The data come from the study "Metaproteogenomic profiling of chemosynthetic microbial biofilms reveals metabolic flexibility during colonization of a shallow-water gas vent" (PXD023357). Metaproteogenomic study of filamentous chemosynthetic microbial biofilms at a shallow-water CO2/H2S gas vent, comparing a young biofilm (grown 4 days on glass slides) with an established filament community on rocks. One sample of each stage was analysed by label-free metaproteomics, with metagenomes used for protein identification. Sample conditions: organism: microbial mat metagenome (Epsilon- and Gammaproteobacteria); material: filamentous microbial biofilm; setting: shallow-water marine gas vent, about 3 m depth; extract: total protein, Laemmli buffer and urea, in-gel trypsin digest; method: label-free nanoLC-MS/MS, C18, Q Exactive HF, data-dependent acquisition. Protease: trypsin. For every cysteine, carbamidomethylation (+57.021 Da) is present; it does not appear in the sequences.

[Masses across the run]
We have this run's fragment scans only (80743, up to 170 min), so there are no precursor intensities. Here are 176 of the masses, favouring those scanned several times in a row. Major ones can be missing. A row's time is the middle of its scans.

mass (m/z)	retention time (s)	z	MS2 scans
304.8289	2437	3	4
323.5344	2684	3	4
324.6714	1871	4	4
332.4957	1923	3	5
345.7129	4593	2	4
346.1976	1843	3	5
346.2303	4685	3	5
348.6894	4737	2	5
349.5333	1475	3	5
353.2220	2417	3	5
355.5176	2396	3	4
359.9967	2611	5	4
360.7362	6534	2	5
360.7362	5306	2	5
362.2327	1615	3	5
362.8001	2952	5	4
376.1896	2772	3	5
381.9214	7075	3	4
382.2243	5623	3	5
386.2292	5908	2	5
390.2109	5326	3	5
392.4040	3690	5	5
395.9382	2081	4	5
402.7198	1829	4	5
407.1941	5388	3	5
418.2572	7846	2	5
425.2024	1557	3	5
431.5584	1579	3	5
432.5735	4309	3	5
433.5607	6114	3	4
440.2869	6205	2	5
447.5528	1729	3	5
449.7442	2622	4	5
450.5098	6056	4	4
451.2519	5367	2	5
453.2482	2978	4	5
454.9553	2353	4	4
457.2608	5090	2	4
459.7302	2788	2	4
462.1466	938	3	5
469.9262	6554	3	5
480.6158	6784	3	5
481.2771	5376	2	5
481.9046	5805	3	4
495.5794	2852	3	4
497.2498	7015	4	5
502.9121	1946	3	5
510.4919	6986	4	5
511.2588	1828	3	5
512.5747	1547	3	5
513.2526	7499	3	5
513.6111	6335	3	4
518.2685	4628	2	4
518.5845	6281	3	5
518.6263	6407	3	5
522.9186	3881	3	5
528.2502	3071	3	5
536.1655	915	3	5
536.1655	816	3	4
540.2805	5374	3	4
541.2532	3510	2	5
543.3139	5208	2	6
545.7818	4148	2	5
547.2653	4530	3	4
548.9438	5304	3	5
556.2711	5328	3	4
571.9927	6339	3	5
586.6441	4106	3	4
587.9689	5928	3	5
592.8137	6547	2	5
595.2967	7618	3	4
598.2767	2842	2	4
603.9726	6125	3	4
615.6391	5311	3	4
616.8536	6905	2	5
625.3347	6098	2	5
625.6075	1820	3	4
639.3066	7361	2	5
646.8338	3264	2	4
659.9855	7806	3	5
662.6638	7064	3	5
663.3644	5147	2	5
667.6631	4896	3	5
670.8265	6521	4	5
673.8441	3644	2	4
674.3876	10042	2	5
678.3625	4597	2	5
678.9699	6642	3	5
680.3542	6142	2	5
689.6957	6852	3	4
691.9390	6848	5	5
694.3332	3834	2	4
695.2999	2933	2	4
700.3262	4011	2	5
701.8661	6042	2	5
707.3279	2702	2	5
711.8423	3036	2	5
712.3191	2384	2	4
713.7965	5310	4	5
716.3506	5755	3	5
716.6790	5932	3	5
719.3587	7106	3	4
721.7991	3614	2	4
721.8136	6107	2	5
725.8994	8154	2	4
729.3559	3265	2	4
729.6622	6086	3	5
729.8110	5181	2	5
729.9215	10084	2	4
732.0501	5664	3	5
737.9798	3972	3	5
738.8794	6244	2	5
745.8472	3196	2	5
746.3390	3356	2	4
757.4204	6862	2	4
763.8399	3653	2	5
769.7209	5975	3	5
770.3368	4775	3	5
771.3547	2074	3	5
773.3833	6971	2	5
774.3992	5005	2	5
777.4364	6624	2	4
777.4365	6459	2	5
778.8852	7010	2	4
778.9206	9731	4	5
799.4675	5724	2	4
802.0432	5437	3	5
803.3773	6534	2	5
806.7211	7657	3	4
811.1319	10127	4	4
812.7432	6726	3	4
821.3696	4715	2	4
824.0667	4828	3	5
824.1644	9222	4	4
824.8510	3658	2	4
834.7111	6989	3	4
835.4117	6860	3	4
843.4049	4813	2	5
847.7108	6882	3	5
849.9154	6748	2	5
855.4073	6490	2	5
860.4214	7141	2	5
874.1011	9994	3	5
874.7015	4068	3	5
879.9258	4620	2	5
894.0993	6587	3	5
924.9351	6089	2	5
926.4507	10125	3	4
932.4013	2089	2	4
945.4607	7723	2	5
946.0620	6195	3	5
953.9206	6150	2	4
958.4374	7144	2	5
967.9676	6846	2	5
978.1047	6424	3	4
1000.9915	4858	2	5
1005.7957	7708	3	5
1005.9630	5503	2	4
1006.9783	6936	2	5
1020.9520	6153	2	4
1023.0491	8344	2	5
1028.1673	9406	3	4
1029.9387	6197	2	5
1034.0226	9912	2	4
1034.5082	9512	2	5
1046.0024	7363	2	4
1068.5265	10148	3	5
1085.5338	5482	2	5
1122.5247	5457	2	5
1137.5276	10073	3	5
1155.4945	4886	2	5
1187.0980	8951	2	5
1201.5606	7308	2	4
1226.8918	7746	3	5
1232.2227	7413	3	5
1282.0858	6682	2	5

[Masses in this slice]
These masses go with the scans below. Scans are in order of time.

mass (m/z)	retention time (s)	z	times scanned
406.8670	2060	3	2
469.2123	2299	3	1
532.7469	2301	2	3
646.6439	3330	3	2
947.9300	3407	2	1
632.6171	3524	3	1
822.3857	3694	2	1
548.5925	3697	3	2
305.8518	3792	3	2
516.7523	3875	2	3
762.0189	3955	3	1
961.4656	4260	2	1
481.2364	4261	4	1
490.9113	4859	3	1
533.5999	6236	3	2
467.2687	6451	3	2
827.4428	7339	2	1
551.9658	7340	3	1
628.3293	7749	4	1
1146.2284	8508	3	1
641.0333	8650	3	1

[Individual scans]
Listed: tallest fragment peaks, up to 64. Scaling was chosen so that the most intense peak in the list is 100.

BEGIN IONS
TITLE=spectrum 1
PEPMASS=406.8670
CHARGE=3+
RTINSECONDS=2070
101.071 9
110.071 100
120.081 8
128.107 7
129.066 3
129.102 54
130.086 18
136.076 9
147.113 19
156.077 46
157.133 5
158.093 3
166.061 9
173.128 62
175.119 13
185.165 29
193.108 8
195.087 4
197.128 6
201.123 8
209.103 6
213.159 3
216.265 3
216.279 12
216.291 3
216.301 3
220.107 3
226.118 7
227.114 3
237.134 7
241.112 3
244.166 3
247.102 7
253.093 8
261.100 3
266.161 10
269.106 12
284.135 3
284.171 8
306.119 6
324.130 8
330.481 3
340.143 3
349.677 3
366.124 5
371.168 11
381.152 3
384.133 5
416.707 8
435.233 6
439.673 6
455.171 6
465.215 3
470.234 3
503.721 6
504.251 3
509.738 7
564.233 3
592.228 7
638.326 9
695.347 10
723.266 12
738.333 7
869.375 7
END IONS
Proposed sequence: LVHMDHAMHK, 0.99
Assignments: H immonium = 110.071; y1-H2O+ = 129.102; y1-NH3+ = 130.086; y1+ = 147.113; a2+ = 185.165; b2+ = 213.159; y2-H2O+ = 266.161; y2+ = 284.171; int(DHA) = 324.130; int(HAM) = 340.143; int(HMD) = 384.133; int(MDHA) = 455.171; y8++ = 503.721; y6+ = 738.333; y7+ = 869.375

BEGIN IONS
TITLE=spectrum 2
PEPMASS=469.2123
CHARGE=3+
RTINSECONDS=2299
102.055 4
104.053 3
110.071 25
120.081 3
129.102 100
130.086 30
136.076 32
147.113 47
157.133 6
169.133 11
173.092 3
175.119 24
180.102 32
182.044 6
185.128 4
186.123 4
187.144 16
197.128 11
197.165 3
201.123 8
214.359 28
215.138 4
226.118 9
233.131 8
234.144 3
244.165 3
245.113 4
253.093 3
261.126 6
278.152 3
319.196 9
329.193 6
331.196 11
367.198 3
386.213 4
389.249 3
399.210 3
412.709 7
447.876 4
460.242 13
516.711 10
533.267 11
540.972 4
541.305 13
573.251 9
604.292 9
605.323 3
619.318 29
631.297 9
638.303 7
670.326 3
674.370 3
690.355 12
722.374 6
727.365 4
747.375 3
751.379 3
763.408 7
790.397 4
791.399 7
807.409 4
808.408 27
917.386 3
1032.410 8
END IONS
Proposed sequence: LM[Oxidation]IDCSHANSNK, 0.99
Assignments: M immonium = 104.053; H immonium = 110.071; y1-H2O+ = 129.102; y1-NH3+ = 130.086; y1+ = 147.113; b2-CH4SO+ = 197.128; a2+ = 233.131; b2+ = 261.126; parent-CH4SO+++ = 447.876; y9++ = 516.711; y5+ = 533.267; y6+ = 670.326; y8+ = 917.386; y9+ = 1032.410

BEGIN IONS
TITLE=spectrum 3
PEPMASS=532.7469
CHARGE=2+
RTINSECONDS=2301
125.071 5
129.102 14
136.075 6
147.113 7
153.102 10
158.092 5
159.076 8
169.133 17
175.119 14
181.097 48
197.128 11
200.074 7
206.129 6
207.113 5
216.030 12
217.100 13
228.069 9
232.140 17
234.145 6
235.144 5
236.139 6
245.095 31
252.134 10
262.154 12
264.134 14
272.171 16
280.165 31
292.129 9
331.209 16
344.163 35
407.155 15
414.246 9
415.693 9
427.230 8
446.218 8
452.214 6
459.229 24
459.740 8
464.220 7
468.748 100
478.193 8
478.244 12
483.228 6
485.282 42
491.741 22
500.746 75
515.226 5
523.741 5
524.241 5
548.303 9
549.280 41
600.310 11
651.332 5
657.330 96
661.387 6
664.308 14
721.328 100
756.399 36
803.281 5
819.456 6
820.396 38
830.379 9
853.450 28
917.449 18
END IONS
Proposed sequence: M[Oxidation]PVGDAM[Oxidation]VGR, 0.99
Assignments: y1-NH3+ = 158.092; y1+ = 175.119; b2-CH4SO+ = 181.097; a2+ = 217.100; y2+ = 232.140; b2+ = 245.095; b3-CH4SO+ = 280.165; y3+ = 331.209; b3+ = 344.163; y4-CH4SO+ = 414.246; y9-CH4SO++ = 427.230; b5-CH4SO+ = 452.214; y9++ = 459.229; y4+ = 478.244; y5-CH4SO+ = 485.282; parent-CH4SO++ = 500.746; parent-H2O++ = 523.741; parent-H2O++ 13C = 524.241; y5+ = 549.280; y6-CH4SO+ = 600.310; y7-CH4SO+ = 657.330; y6+ = 664.308; y7+ = 721.328; y8-CH4SO+ = 756.399; y8+ = 820.396; y9-CH4SO+ = 853.450; y9+ = 917.449

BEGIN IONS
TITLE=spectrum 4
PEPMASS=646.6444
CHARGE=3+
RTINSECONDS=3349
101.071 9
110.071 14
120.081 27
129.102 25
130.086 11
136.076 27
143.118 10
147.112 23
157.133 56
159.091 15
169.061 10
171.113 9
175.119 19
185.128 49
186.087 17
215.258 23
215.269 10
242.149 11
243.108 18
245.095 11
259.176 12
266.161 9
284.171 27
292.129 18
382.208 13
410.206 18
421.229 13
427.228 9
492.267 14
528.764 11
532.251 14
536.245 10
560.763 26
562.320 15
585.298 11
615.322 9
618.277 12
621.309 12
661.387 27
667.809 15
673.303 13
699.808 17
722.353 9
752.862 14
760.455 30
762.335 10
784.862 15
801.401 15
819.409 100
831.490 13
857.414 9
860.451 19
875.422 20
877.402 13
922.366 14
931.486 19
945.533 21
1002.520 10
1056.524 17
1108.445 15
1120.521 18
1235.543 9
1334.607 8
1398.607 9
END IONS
Proposed sequence: LAGQGLYDGPM[Oxidation]PTEAHHK, 0.99
Assignments: Q immonium = 101.071; H immonium = 110.071; y1-H2O+ = 129.102; y1-NH3+ = 130.086; Y immonium = 136.076; int(GL-CO) = 143.118; y1+ = 147.112; a2+ = 157.133; int(GL) = 171.113; b2+ = 185.128; int(GQ) = 186.087; b3+ = 242.149; int(GQG) = 243.108; int(PM[Oxidation]) = 245.095; y2-H2O+ = 266.161; y2+ = 284.171; y7++ = 410.206; y3+ = 421.229; b5+ = 427.228; y4+ = 492.267; y10-CH4SO++ = 528.764; y9++ = 532.251; int(PTEAH) = 536.245; y10++ = 560.763; y11++ = 618.277; y5+ = 621.309; y12-CH4SO++ = 667.809; int(PTEAHH) = 673.303; y12++ = 699.808; y6+ = 722.353; y14-CH4SO++ = 752.862; y14++ = 784.862; y7-H2O+ = 801.401; y7+ = 819.409; b9-H2O+ = 857.414; b9+ = 875.422; y16++ = 877.402; y10-CH4SO+ = 1056.524; y10+ = 1120.521; y11+ = 1235.543; y12-CH4SO+ = 1334.607; y12+ = 1398.607

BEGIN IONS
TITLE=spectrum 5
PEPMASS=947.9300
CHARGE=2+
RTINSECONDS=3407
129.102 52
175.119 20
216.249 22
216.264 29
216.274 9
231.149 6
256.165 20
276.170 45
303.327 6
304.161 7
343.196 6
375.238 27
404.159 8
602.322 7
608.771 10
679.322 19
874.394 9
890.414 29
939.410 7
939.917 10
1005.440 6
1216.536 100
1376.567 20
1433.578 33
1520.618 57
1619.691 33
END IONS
Proposed sequence: FKVSGCPNDCQNAIER, 0.99
Assignments: y1+ = 175.119; b2+ = 276.170; y2+ = 304.161; b3+ = 375.238; int(VSGC) = 404.159; y5+ = 602.322; y10++ = 608.771; b6+ = 679.322; y15++ = 874.394; b8+ = 890.414; parent-NH3++ = 939.410; parent-NH3++ 13C = 939.917; b9+ = 1005.440; y10+ = 1216.536; y11+ = 1376.567; y12+ = 1433.578; y13+ = 1520.618; y14+ = 1619.691

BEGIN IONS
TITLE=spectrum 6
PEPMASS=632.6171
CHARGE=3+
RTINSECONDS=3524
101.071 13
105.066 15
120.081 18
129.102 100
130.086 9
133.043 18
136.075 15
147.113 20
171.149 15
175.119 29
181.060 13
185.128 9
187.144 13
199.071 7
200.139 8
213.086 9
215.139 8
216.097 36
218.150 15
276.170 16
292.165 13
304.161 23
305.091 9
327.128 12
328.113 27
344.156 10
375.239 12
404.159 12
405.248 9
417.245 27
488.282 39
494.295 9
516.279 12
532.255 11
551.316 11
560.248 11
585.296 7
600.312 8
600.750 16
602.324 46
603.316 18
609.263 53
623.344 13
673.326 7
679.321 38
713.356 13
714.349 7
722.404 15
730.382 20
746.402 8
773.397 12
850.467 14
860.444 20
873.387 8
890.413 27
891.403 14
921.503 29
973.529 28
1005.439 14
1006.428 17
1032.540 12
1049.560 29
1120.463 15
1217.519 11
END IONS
Against scan 5, this peptide measures about 0.98 Da heavier. Recurring here: that scan's b2+, b3+, b6+, y1+, y2+ and y5+. Moved by the same mass, divided by the ion's charge: scan 5's b8+ to 891.403, b9+ to 1006.428, y10+ to 1217.519, y10++ to 609.263.
Proposed sequence: FKVSGCPN[Deamidated]DCQNAIER, 0.98
Assignments: Q immonium = 101.071; F immonium = 120.081; C(cam) immonium = 133.043; y1+ = 175.119; int(AI) = 185.128; int(PN[Deamidated]) = 213.086; b2+ = 276.170; y2+ = 304.161; int(SGC) = 305.091; int(PN[Deamidated]D) = 328.113; b3+ = 375.239; int(VSGC) = 404.159; y3+ = 417.245; y4+ = 488.282; y5-NH3+ = 585.296; y10-NH3++ = 600.750; y5+ = 602.324; y10++ = 609.263; b6+ = 679.321; y6-NH3+ = 713.356; y6+ = 730.382; b8-H2O+ = 873.387; y7+ = 890.413; b8+ = 891.403; y8+ = 1005.439; b9+ = 1006.428; y9+ = 1120.463; y10+ = 1217.519

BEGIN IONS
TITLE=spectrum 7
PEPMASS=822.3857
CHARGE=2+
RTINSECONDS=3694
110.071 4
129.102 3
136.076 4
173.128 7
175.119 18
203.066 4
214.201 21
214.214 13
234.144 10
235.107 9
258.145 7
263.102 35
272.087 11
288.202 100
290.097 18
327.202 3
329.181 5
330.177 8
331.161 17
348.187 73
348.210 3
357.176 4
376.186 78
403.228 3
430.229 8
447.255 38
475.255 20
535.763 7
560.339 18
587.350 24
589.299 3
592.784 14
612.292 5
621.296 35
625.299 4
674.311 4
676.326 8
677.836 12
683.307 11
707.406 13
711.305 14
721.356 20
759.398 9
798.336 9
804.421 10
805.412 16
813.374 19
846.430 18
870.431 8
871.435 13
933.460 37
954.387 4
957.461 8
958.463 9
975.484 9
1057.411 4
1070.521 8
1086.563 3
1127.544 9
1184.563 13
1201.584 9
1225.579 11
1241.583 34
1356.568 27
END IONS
Proposed sequence: SDSIGGGHSSGDALDIR, 0.99
Assignments: H immonium = 110.071; y1+ = 175.119; b2+ = 203.066; int(SIG) = 258.145; b3-H2O+ = 272.087; y2+ = 288.202; b3+ = 290.097; int(GDAL) = 357.176; y3+ = 403.228; y10++ = 535.763; y5+ = 587.350; y12++ = 592.784; y13-H2O++ = 612.292; y13++ = 621.296; y14++ = 677.836; a8+ = 683.307; b8+ = 711.305; y15++ = 721.356; y7+ = 759.398; b9+ = 798.336; parent-H2O++ = 813.374; y8+ = 846.430; y9+ = 933.460; b12+ = 1057.411; y10+ = 1070.521; y11+ = 1127.544; y12+ = 1184.563; y13+ = 1241.583; b15+ = 1356.568

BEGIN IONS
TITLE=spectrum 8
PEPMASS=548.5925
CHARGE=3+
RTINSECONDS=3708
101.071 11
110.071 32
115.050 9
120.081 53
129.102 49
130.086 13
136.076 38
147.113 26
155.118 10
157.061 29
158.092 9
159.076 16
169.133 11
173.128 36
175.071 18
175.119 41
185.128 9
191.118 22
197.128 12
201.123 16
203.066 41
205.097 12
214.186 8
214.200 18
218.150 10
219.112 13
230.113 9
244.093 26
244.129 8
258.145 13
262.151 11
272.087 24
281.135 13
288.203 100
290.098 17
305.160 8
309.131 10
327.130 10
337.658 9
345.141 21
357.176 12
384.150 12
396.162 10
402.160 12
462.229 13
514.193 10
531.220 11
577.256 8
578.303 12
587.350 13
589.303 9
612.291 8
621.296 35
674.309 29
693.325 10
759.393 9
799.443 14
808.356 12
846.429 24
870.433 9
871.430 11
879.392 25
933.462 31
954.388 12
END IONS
Same neutral mass as scan 7, in a different charge state and at about the same time. Recurring here: scan 7's b3+, y1+, y2+, y5+, y7+, y8+, y9+ and y13++.
Proposed sequence: SDSIGGGHSSGDALDIR, 0.99
Assignments: H immonium = 110.071; y1-NH3+ = 158.092; a2+ = 175.071; y1+ = 175.119; b2+ = 203.066; int(GDA) = 244.093; int(SIG) = 258.145; b3-H2O+ = 272.087; y2+ = 288.203; b3+ = 290.098; int(GGGH) = 309.131; int(GDAL) = 357.176; y5+ = 587.350; y13-H2O++ = 612.291; y13++ = 621.296; y7+ = 759.393; y8+ = 846.429; y9+ = 933.462

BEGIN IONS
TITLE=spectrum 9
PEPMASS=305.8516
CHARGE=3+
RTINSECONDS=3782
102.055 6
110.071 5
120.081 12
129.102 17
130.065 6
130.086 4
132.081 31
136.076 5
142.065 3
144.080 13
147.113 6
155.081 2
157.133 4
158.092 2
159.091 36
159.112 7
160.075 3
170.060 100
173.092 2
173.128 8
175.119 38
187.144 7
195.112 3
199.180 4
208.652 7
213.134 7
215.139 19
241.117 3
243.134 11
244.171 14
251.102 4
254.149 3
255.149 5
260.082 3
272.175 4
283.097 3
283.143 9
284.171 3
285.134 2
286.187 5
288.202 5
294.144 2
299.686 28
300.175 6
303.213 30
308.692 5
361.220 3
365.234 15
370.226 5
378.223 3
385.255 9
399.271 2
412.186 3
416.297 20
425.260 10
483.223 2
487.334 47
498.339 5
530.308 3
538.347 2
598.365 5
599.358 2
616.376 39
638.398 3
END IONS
Proposed sequence: WIEALKR, 0.99
Assignments: E immonium = 102.055; y1-NH3+ = 158.092; W immonium = 159.091; y1+ = 175.119; y3++ = 208.652; int(IE-CO) = 215.139; int(IE) = 243.134; y4++ = 244.171; a2+ = 272.175; y2-NH3+ = 286.187; y5-H2O++ = 299.686; y2+ = 303.213; y5++ = 308.692; y6++ = 365.234; y3-NH3+ = 399.271; y3+ = 416.297; y4+ = 487.334; y5-H2O+ = 598.365; y5+ = 616.376

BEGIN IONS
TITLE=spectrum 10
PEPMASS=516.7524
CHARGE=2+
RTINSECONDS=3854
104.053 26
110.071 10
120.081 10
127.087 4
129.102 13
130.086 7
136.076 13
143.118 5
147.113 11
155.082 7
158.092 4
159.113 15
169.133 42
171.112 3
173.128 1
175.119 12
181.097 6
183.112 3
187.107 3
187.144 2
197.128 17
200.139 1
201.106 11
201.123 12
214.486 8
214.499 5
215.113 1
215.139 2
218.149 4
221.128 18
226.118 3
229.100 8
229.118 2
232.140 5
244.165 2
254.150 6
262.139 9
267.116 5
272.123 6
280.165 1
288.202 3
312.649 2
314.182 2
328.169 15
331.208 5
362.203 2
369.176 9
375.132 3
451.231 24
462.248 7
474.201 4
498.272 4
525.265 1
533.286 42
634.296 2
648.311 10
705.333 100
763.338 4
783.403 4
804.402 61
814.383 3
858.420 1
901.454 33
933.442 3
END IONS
Against scan 3, this peptide measures about 31.99 Da lighter. Recurring here: that scan's y1+, y2+ and y3+.
Proposed sequence: MPVGDAMVGR, 0.99
Assignments: M immonium = 104.053; y1-NH3+ = 158.092; int(PV-CO) = 169.133; y1+ = 175.119; int(PV) = 197.128; a2+ = 201.106; y2-NH3+ = 215.113; b2+ = 229.100; y2+ = 232.140; int(PVG) = 254.150; int(VGD) = 272.123; y3-NH3+ = 314.182; b3+ = 328.169; y3+ = 331.208; int(PVGD) = 369.176; int(GDAM) = 375.132; y9++ = 451.231; y4+ = 462.248; y5+ = 533.286; y6+ = 648.311; y7+ = 705.333; y8+ = 804.402; y9+ = 901.454

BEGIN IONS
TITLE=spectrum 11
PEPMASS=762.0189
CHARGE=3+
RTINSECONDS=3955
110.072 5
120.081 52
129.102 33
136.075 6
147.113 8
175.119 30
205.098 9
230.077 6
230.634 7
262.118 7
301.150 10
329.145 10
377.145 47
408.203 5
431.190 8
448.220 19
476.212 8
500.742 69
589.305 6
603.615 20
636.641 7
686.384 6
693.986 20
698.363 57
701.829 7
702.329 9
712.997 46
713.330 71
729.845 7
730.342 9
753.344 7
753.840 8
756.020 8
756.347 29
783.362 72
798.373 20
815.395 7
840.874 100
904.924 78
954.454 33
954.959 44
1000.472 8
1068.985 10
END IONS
Proposed sequence: unassigned

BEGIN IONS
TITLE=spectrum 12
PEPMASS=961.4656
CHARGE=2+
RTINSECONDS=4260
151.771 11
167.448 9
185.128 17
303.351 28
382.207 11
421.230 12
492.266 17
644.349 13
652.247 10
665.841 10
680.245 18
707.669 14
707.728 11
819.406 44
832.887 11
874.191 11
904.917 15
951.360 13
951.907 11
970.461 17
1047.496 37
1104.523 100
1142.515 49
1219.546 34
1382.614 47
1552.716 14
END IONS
Against scan 4, the neutral mass is about 15.99 Da lighter. Shared peaks include that scan's b2+, y3+, y4+ and y7+. Moved by the same mass: that scan's y10+ to 1104.523, y11+ to 1219.546, y12+ to 1382.614.
Proposed sequence: LAGQGLYDGPMPTEAHHK, 0.99
Assignments: b2+ = 185.128; y3+ = 421.230; y4+ = 492.266; y7+ = 819.406; y17++ = 904.917; y9+ = 1047.496; y10+ = 1104.523; y11+ = 1219.546; y12+ = 1382.614; y14+ = 1552.716

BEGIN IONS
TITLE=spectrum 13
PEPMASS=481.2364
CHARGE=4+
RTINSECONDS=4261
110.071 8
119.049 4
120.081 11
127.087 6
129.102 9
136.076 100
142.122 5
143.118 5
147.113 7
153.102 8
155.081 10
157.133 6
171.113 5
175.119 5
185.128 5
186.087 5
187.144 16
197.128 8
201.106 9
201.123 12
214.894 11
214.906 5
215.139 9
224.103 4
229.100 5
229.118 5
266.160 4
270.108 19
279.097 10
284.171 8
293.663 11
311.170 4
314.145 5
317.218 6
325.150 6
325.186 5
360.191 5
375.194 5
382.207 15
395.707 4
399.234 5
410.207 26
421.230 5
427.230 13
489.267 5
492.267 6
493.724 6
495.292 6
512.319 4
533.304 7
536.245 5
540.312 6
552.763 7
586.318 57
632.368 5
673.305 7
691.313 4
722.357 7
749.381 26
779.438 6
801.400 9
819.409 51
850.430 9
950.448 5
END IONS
The same neutral mass as scan 12, at another charge and at about the same time. Shared peaks include that scan's b2+, y3+, y4+ and y7+.
Proposed sequence: LAGQGLYDGPMPTEAHHK, 0.99
Assignments: H immonium = 110.071; y1-H2O+ = 129.102; Y immonium = 136.076; y1+ = 147.113; a2+ = 157.133; b2+ = 185.128; y2-H2O+ = 266.160; int(DGP) = 270.108; y2+ = 284.171; int(AGQG) = 314.145; a5+ = 399.234; y7++ = 410.207; y3+ = 421.230; b5+ = 427.230; y4+ = 492.267; a6+ = 512.319; int(PTEAH) = 536.245; b6+ = 540.312; y10++ = 552.763; int(PTEAHH) = 673.305; y6+ = 722.357; y7-H2O+ = 801.400; y7+ = 819.409; y8+ = 950.448

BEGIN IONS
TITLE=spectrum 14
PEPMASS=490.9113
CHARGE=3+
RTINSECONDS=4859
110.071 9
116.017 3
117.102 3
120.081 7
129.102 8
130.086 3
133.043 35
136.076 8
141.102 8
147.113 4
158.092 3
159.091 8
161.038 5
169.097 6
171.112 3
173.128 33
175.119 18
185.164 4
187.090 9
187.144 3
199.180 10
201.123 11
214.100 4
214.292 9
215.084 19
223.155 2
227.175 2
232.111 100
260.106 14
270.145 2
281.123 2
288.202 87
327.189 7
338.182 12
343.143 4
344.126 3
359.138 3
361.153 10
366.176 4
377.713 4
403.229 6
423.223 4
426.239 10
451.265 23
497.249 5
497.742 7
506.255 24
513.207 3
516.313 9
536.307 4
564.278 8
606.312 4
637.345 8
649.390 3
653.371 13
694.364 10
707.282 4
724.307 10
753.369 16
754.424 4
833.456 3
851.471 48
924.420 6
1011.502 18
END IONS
Proposed sequence: CVTVCPTHIDIR, 0.99
Assignments: H immonium = 110.071; a1+ = 133.043; y1-NH3+ = 158.092; int(VT-CO) = 173.128; y1+ = 175.119; int(VT) = 201.123; a2+ = 232.111; b2+ = 260.106; y2+ = 288.202; y5++ = 327.189; b3-H2O+ = 343.143; int(CPT) = 359.138; b3+ = 361.153; int(HID) = 366.176; y6++ = 377.713; y3+ = 403.229; y7++ = 426.239; y8-H2O++ = 497.249; y8-NH3++ = 497.742; y8++ = 506.255; y4+ = 516.313; int(PTHID) = 564.278; y10++ = 606.312; y5+ = 653.371; y6+ = 754.424; y7-H2O+ = 833.456; y7+ = 851.471; y8+ = 1011.502

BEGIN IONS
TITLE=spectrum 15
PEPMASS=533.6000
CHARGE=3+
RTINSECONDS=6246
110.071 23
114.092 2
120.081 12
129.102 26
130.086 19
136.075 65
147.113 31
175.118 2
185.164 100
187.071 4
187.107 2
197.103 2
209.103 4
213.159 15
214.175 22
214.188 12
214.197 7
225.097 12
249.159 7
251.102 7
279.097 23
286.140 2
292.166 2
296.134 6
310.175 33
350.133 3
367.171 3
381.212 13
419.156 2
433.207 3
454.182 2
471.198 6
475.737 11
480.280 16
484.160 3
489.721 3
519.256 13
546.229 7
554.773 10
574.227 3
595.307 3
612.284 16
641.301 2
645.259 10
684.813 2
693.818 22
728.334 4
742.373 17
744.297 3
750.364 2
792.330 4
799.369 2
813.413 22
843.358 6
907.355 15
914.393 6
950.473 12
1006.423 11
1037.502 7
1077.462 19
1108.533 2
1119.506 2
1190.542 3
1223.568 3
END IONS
Proposed sequence: VSFTVDITSSADEVK via the M+1 peak, 0.25; alternatively DYRPISLCNVAYK, 0.15
Assignments, taking the likeliest candidate: F immonium = 120.081; y1-H2O+ = 129.102; y1-NH3+ = 130.086; y1+ = 147.113; b2+ = 187.107; b9+ = 950.473; b10+ = 1037.502; b11+ = 1108.533; b12+ = 1223.568

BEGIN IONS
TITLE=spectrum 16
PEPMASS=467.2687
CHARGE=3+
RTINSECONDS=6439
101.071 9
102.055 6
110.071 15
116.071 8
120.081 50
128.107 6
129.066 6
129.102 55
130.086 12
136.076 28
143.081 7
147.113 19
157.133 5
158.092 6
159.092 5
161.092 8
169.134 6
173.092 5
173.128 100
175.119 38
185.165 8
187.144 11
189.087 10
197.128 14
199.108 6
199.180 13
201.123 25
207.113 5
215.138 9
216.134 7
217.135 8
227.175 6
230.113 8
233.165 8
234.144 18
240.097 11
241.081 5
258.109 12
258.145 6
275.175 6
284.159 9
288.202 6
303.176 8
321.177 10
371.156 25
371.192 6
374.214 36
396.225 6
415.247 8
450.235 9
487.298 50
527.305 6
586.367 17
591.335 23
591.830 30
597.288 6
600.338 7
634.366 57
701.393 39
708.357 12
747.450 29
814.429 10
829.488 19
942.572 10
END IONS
Proposed sequence: SLQEIKDVLAQR, 0.99
Assignments: Q immonium = 101.071; E immonium = 102.055; y1-NH3+ = 158.092; a2+ = 173.128; y1+ = 175.119; b2+ = 201.123; int(QE-CO) = 230.113; int(QE-H2O) = 240.097; int(QE) = 258.109; y2+ = 303.176; int(LQE) = 371.192; y3+ = 374.214; y7++ = 415.247; y4+ = 487.298; y9-H2O++ = 527.305; y5+ = 586.367; y10-H2O++ = 591.335; y10-NH3++ = 591.830; y10++ = 600.338; y6+ = 701.393; b7+ = 814.429; y7+ = 829.488; y8+ = 942.572

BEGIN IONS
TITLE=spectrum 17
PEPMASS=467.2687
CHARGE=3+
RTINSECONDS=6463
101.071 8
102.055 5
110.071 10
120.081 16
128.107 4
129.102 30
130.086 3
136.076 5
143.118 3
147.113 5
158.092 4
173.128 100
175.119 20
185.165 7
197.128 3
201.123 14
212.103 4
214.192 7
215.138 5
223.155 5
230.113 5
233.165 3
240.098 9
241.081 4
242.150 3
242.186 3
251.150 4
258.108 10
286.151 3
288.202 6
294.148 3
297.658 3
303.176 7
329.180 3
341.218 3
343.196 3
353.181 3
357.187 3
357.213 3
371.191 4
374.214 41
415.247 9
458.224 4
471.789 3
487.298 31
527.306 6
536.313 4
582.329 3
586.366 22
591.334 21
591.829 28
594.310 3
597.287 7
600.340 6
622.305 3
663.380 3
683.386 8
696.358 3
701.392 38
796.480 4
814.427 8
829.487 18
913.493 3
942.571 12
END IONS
Same precursor as scan 16 and at about the same time. Shared peaks include that scan's y3+, y4+, y5+, y6+, y7+, y7++, y8+ and y10++.
Proposed sequence: SLQEIKDVLAQR, 0.99
Assignments: Q immonium = 101.071; E immonium = 102.055; y1-NH3+ = 158.092; a2+ = 173.128; y1+ = 175.119; b2+ = 201.123; int(IK-CO) = 214.192; int(QE-CO) = 230.113; int(QE-H2O) = 240.098; int(LQ) = 242.150; int(IK) = 242.186; int(QE) = 258.108; y2-NH3+ = 286.151; y2+ = 303.176; b3+ = 329.180; int(KDV) = 343.196; int(LQE-H2O) = 353.181; y3-NH3+ = 357.187; int(IKD) = 357.213; int(LQE) = 371.191; y3+ = 374.214; y7++ = 415.247; b4+ = 458.224; y8++ = 471.789; y4+ = 487.298; y9-H2O++ = 527.306; y9++ = 536.313; y5+ = 586.366; y10-H2O++ = 591.334; y10-NH3++ = 591.829; y10++ = 600.340; y6-H2O+ = 683.386; y6+ = 701.392; b7+ = 814.427; y7+ = 829.487; b8+ = 913.493; y8+ = 942.571

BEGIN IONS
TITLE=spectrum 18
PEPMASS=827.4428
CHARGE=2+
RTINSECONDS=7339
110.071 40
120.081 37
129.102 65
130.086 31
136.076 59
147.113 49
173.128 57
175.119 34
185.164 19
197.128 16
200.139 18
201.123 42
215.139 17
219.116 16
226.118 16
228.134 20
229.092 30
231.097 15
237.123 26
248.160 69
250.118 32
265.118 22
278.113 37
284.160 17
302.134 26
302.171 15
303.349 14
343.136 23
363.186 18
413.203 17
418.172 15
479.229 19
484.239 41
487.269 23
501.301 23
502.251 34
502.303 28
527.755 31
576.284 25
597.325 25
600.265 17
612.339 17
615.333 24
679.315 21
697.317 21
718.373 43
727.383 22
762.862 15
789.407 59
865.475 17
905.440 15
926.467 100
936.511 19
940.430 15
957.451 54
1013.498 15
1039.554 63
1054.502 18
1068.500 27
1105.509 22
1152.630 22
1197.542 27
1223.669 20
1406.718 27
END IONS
Proposed sequence: SLTEALIHAGANLDTK, 0.99
Assignments: H immonium = 110.071; y1-H2O+ = 129.102; y1-NH3+ = 130.086; y1+ = 147.113; a2+ = 173.128; int(LT-H2O) = 197.128; int(NL-CO) = 200.139; b2+ = 201.123; int(LT) = 215.139; int(NL) = 228.134; int(TE) = 231.097; y2+ = 248.160; b3-H2O+ = 284.160; int(TEA) = 302.134; b3+ = 302.171; y3+ = 363.186; b4-H2O+ = 413.203; b5-H2O+ = 484.239; b5+ = 502.251; b6-H2O+ = 597.325; y12++ = 612.339; b6+ = 615.333; y7+ = 718.373; y14++ = 727.383; y8+ = 789.407; b8+ = 865.475; y9+ = 926.467; b9+ = 936.511; y10+ = 1039.554; y11+ = 1152.630; y12+ = 1223.669; b14+ = 1406.718

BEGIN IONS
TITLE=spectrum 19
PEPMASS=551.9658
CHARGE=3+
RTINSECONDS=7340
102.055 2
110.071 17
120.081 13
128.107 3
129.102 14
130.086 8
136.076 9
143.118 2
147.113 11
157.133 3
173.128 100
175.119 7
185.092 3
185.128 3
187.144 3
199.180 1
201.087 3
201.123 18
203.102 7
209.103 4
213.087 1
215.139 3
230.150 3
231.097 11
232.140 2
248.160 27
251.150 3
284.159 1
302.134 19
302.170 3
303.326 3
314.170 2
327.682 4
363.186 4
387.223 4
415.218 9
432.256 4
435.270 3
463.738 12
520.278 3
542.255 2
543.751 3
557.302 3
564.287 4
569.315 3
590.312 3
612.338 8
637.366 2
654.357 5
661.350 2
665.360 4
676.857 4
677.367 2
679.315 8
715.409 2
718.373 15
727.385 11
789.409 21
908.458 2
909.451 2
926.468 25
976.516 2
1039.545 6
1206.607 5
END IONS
Same neutral mass as scan 18, at another charge and at about the same time. Shared peaks include that scan's y2+, y3+, y7+, y8+, y9+, y10+, y12++ and y14++.
Proposed sequence: SLTEALIHAGANLDTK, 0.99
Assignments: E immonium = 102.055; H immonium = 110.071; y1-H2O+ = 129.102; y1-NH3+ = 130.086; y1+ = 147.113; int(AL-CO) = 157.133; a2+ = 173.128; int(AL) = 185.128; int(LT-CO) = 187.144; int(EA) = 201.087; b2+ = 201.123; int(TE-CO) = 203.102; int(HA) = 209.103; int(TE-H2O) = 213.087; int(LT) = 215.139; y2-H2O+ = 230.150; int(TE) = 231.097; y2+ = 248.160; int(IH) = 251.150; b3-H2O+ = 284.159; int(TEA) = 302.134; b3+ = 302.170; int(EAL) = 314.170; y3+ = 363.186; int(LTEA) = 415.218; int(ALIH) = 435.270; y9++ = 463.738; y10++ = 520.278; y5+ = 590.312; y12++ = 612.338; y6+ = 661.350; y13++ = 676.857; y7+ = 718.373; y14++ = 727.385; y8+ = 789.409; y9-H2O+ = 908.458; y9+ = 926.468; y10+ = 1039.545

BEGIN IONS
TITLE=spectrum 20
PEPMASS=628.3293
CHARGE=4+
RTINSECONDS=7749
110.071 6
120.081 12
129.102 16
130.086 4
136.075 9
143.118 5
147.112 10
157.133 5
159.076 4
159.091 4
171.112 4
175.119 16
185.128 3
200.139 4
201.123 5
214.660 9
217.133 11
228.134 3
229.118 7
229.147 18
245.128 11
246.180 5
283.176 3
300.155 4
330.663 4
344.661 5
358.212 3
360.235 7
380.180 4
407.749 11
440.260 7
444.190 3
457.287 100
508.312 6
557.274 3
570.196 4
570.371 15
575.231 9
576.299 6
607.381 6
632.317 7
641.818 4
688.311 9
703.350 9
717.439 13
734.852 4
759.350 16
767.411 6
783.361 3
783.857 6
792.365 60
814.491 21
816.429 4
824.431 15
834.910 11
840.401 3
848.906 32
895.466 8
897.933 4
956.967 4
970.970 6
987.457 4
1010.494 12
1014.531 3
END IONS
Proposed sequence: KSGINSLQWHMGEDIPFIPGKR, 0.99
Assignments: H immonium = 110.071; F immonium = 120.081; int(GI-CO) = 143.118; W immonium = 159.091; int(GI) = 171.112; y1+ = 175.119; int(IN-CO) = 200.139; int(SL) = 201.123; int(PF-CO) = 217.133; int(IN) = 228.134; int(DI) = 229.118; y4++ = 229.147; int(PF) = 245.128; int(PGK) = 283.176; int(IPF) = 358.212; y3+ = 360.235; y7++ = 407.749; y4-NH3+ = 440.260; y4+ = 457.287; y5+ = 570.371; b10++ = 576.299; b11++ = 641.818; y6+ = 717.439; b13++ = 734.852; b14-H2O++ = 783.361; b14-NH3++ = 783.857; b14++ = 792.365; y7+ = 814.491; b15-NH3++ = 840.401; b15++ = 848.906; b17++ = 970.970; b9+ = 1014.531

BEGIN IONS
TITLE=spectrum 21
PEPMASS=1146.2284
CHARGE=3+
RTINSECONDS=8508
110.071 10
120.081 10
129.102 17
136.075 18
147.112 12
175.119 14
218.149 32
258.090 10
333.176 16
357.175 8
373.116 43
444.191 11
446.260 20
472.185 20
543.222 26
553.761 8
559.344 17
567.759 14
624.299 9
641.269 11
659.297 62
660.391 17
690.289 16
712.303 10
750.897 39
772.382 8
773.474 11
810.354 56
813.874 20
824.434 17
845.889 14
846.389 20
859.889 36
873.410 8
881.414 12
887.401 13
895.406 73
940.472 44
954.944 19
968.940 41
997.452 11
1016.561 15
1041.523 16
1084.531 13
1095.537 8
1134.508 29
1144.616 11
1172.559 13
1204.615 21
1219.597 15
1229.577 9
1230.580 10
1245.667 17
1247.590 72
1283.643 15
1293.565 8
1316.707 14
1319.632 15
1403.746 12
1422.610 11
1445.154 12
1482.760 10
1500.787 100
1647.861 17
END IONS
Proposed sequence: YPEGGHAVWHLPCDVAFPSATQNELTLIDAK, 0.99
Assignments: H immonium = 110.071; F immonium = 120.081; y1-H2O+ = 129.102; Y immonium = 136.075; y1+ = 147.112; y2+ = 218.149; int(PC) = 258.090; y3+ = 333.176; int(NEL) = 357.175; int(PCD) = 373.116; y4+ = 446.260; int(PCDV) = 472.185; int(PCDVA) = 543.222; y5+ = 559.344; b10++ = 567.759; b11++ = 624.299; b6+ = 641.269; y6+ = 660.391; int(PCDVAF) = 690.289; b7+ = 712.303; y14++ = 750.897; y7+ = 773.474; b14++ = 810.354; y15++ = 824.434; b15++ = 859.889; b16++ = 895.406; b17++ = 968.940; b9+ = 997.452; y9+ = 1016.561; y20++ = 1095.537; b10+ = 1134.508; y10+ = 1144.616; a11+ = 1219.597; b11-H2O+ = 1229.577; b11-H2O+ 13C = 1230.580; y11+ = 1245.667; b11+ = 1247.590; y12+ = 1316.707; y13+ = 1403.746; y14+ = 1500.787; y15+ = 1647.861

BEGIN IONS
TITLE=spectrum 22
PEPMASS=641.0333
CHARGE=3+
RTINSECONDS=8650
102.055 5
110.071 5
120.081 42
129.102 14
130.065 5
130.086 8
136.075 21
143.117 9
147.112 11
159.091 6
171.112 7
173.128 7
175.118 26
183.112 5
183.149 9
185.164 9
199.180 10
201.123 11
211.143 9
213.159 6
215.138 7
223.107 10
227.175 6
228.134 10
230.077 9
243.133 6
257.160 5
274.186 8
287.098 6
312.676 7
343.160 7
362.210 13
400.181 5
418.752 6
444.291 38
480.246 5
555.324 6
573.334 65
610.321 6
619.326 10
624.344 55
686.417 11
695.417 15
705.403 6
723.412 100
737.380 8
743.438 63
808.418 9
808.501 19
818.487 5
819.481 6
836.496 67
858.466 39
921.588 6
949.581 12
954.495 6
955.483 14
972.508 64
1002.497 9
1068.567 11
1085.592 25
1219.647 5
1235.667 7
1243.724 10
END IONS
Proposed sequence: ALSGLGMVVGSLLVSRFSK, 0.75
Assignments: F immonium = 120.081; y1-H2O+ = 129.102; y1-NH3+ = 130.086; int(GL-CO) = 143.117; y1+ = 147.112; int(GL) = 171.112; int(LS-CO) = 173.128; int(LS-H2O) = 183.112; int(LV-CO) = 185.164; int(LL-CO) = 199.180; int(LS) = 201.123; int(LV) = 213.159; int(LL) = 227.175; int(GLG) = 228.134; y5++ = 312.676; y6++ = 362.210; y7++ = 418.752; y5+ = 624.344; y6-H2O+ = 705.403; y6+ = 723.412; y7-H2O+ = 818.487; y7+ = 836.496; y8+ = 949.581; b11+ = 972.508; b12+ = 1085.592

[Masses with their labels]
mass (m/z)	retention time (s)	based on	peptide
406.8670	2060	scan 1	LVHMDHAMHK
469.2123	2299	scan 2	LM[Oxidation]IDCSHANSNK
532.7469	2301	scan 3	M[Oxidation]PVGDAM[Oxidation]VGR
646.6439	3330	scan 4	LAGQGLYDGPM[Oxidation]PTEAHHK
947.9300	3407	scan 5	FKVSGCPNDCQNAIER
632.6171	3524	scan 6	FKVSGCPN[Deamidated]DCQNAIER
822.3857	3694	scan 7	SDSIGGGHSSGDALDIR
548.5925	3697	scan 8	SDSIGGGHSSGDALDIR
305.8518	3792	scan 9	WIEALKR
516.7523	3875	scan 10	MPVGDAMVGR
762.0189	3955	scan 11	no label
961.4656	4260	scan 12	LAGQGLYDGPMPTEAHHK
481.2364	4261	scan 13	LAGQGLYDGPMPTEAHHK
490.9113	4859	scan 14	CVTVCPTHIDIR
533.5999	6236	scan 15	VSFTVDITSSADEVK via the M+1 peak (only a guess)
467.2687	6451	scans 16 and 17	SLQEIKDVLAQR
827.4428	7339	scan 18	SLTEALIHAGANLDTK
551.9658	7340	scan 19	SLTEALIHAGANLDTK
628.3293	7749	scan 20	KSGINSLQWHMGEDIPFIPGKR
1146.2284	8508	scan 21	YPEGGHAVWHLPCDVAFPSATQNELTLIDAK
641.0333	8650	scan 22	ALSGLGMVVGSLLVSRFSK (uncertain)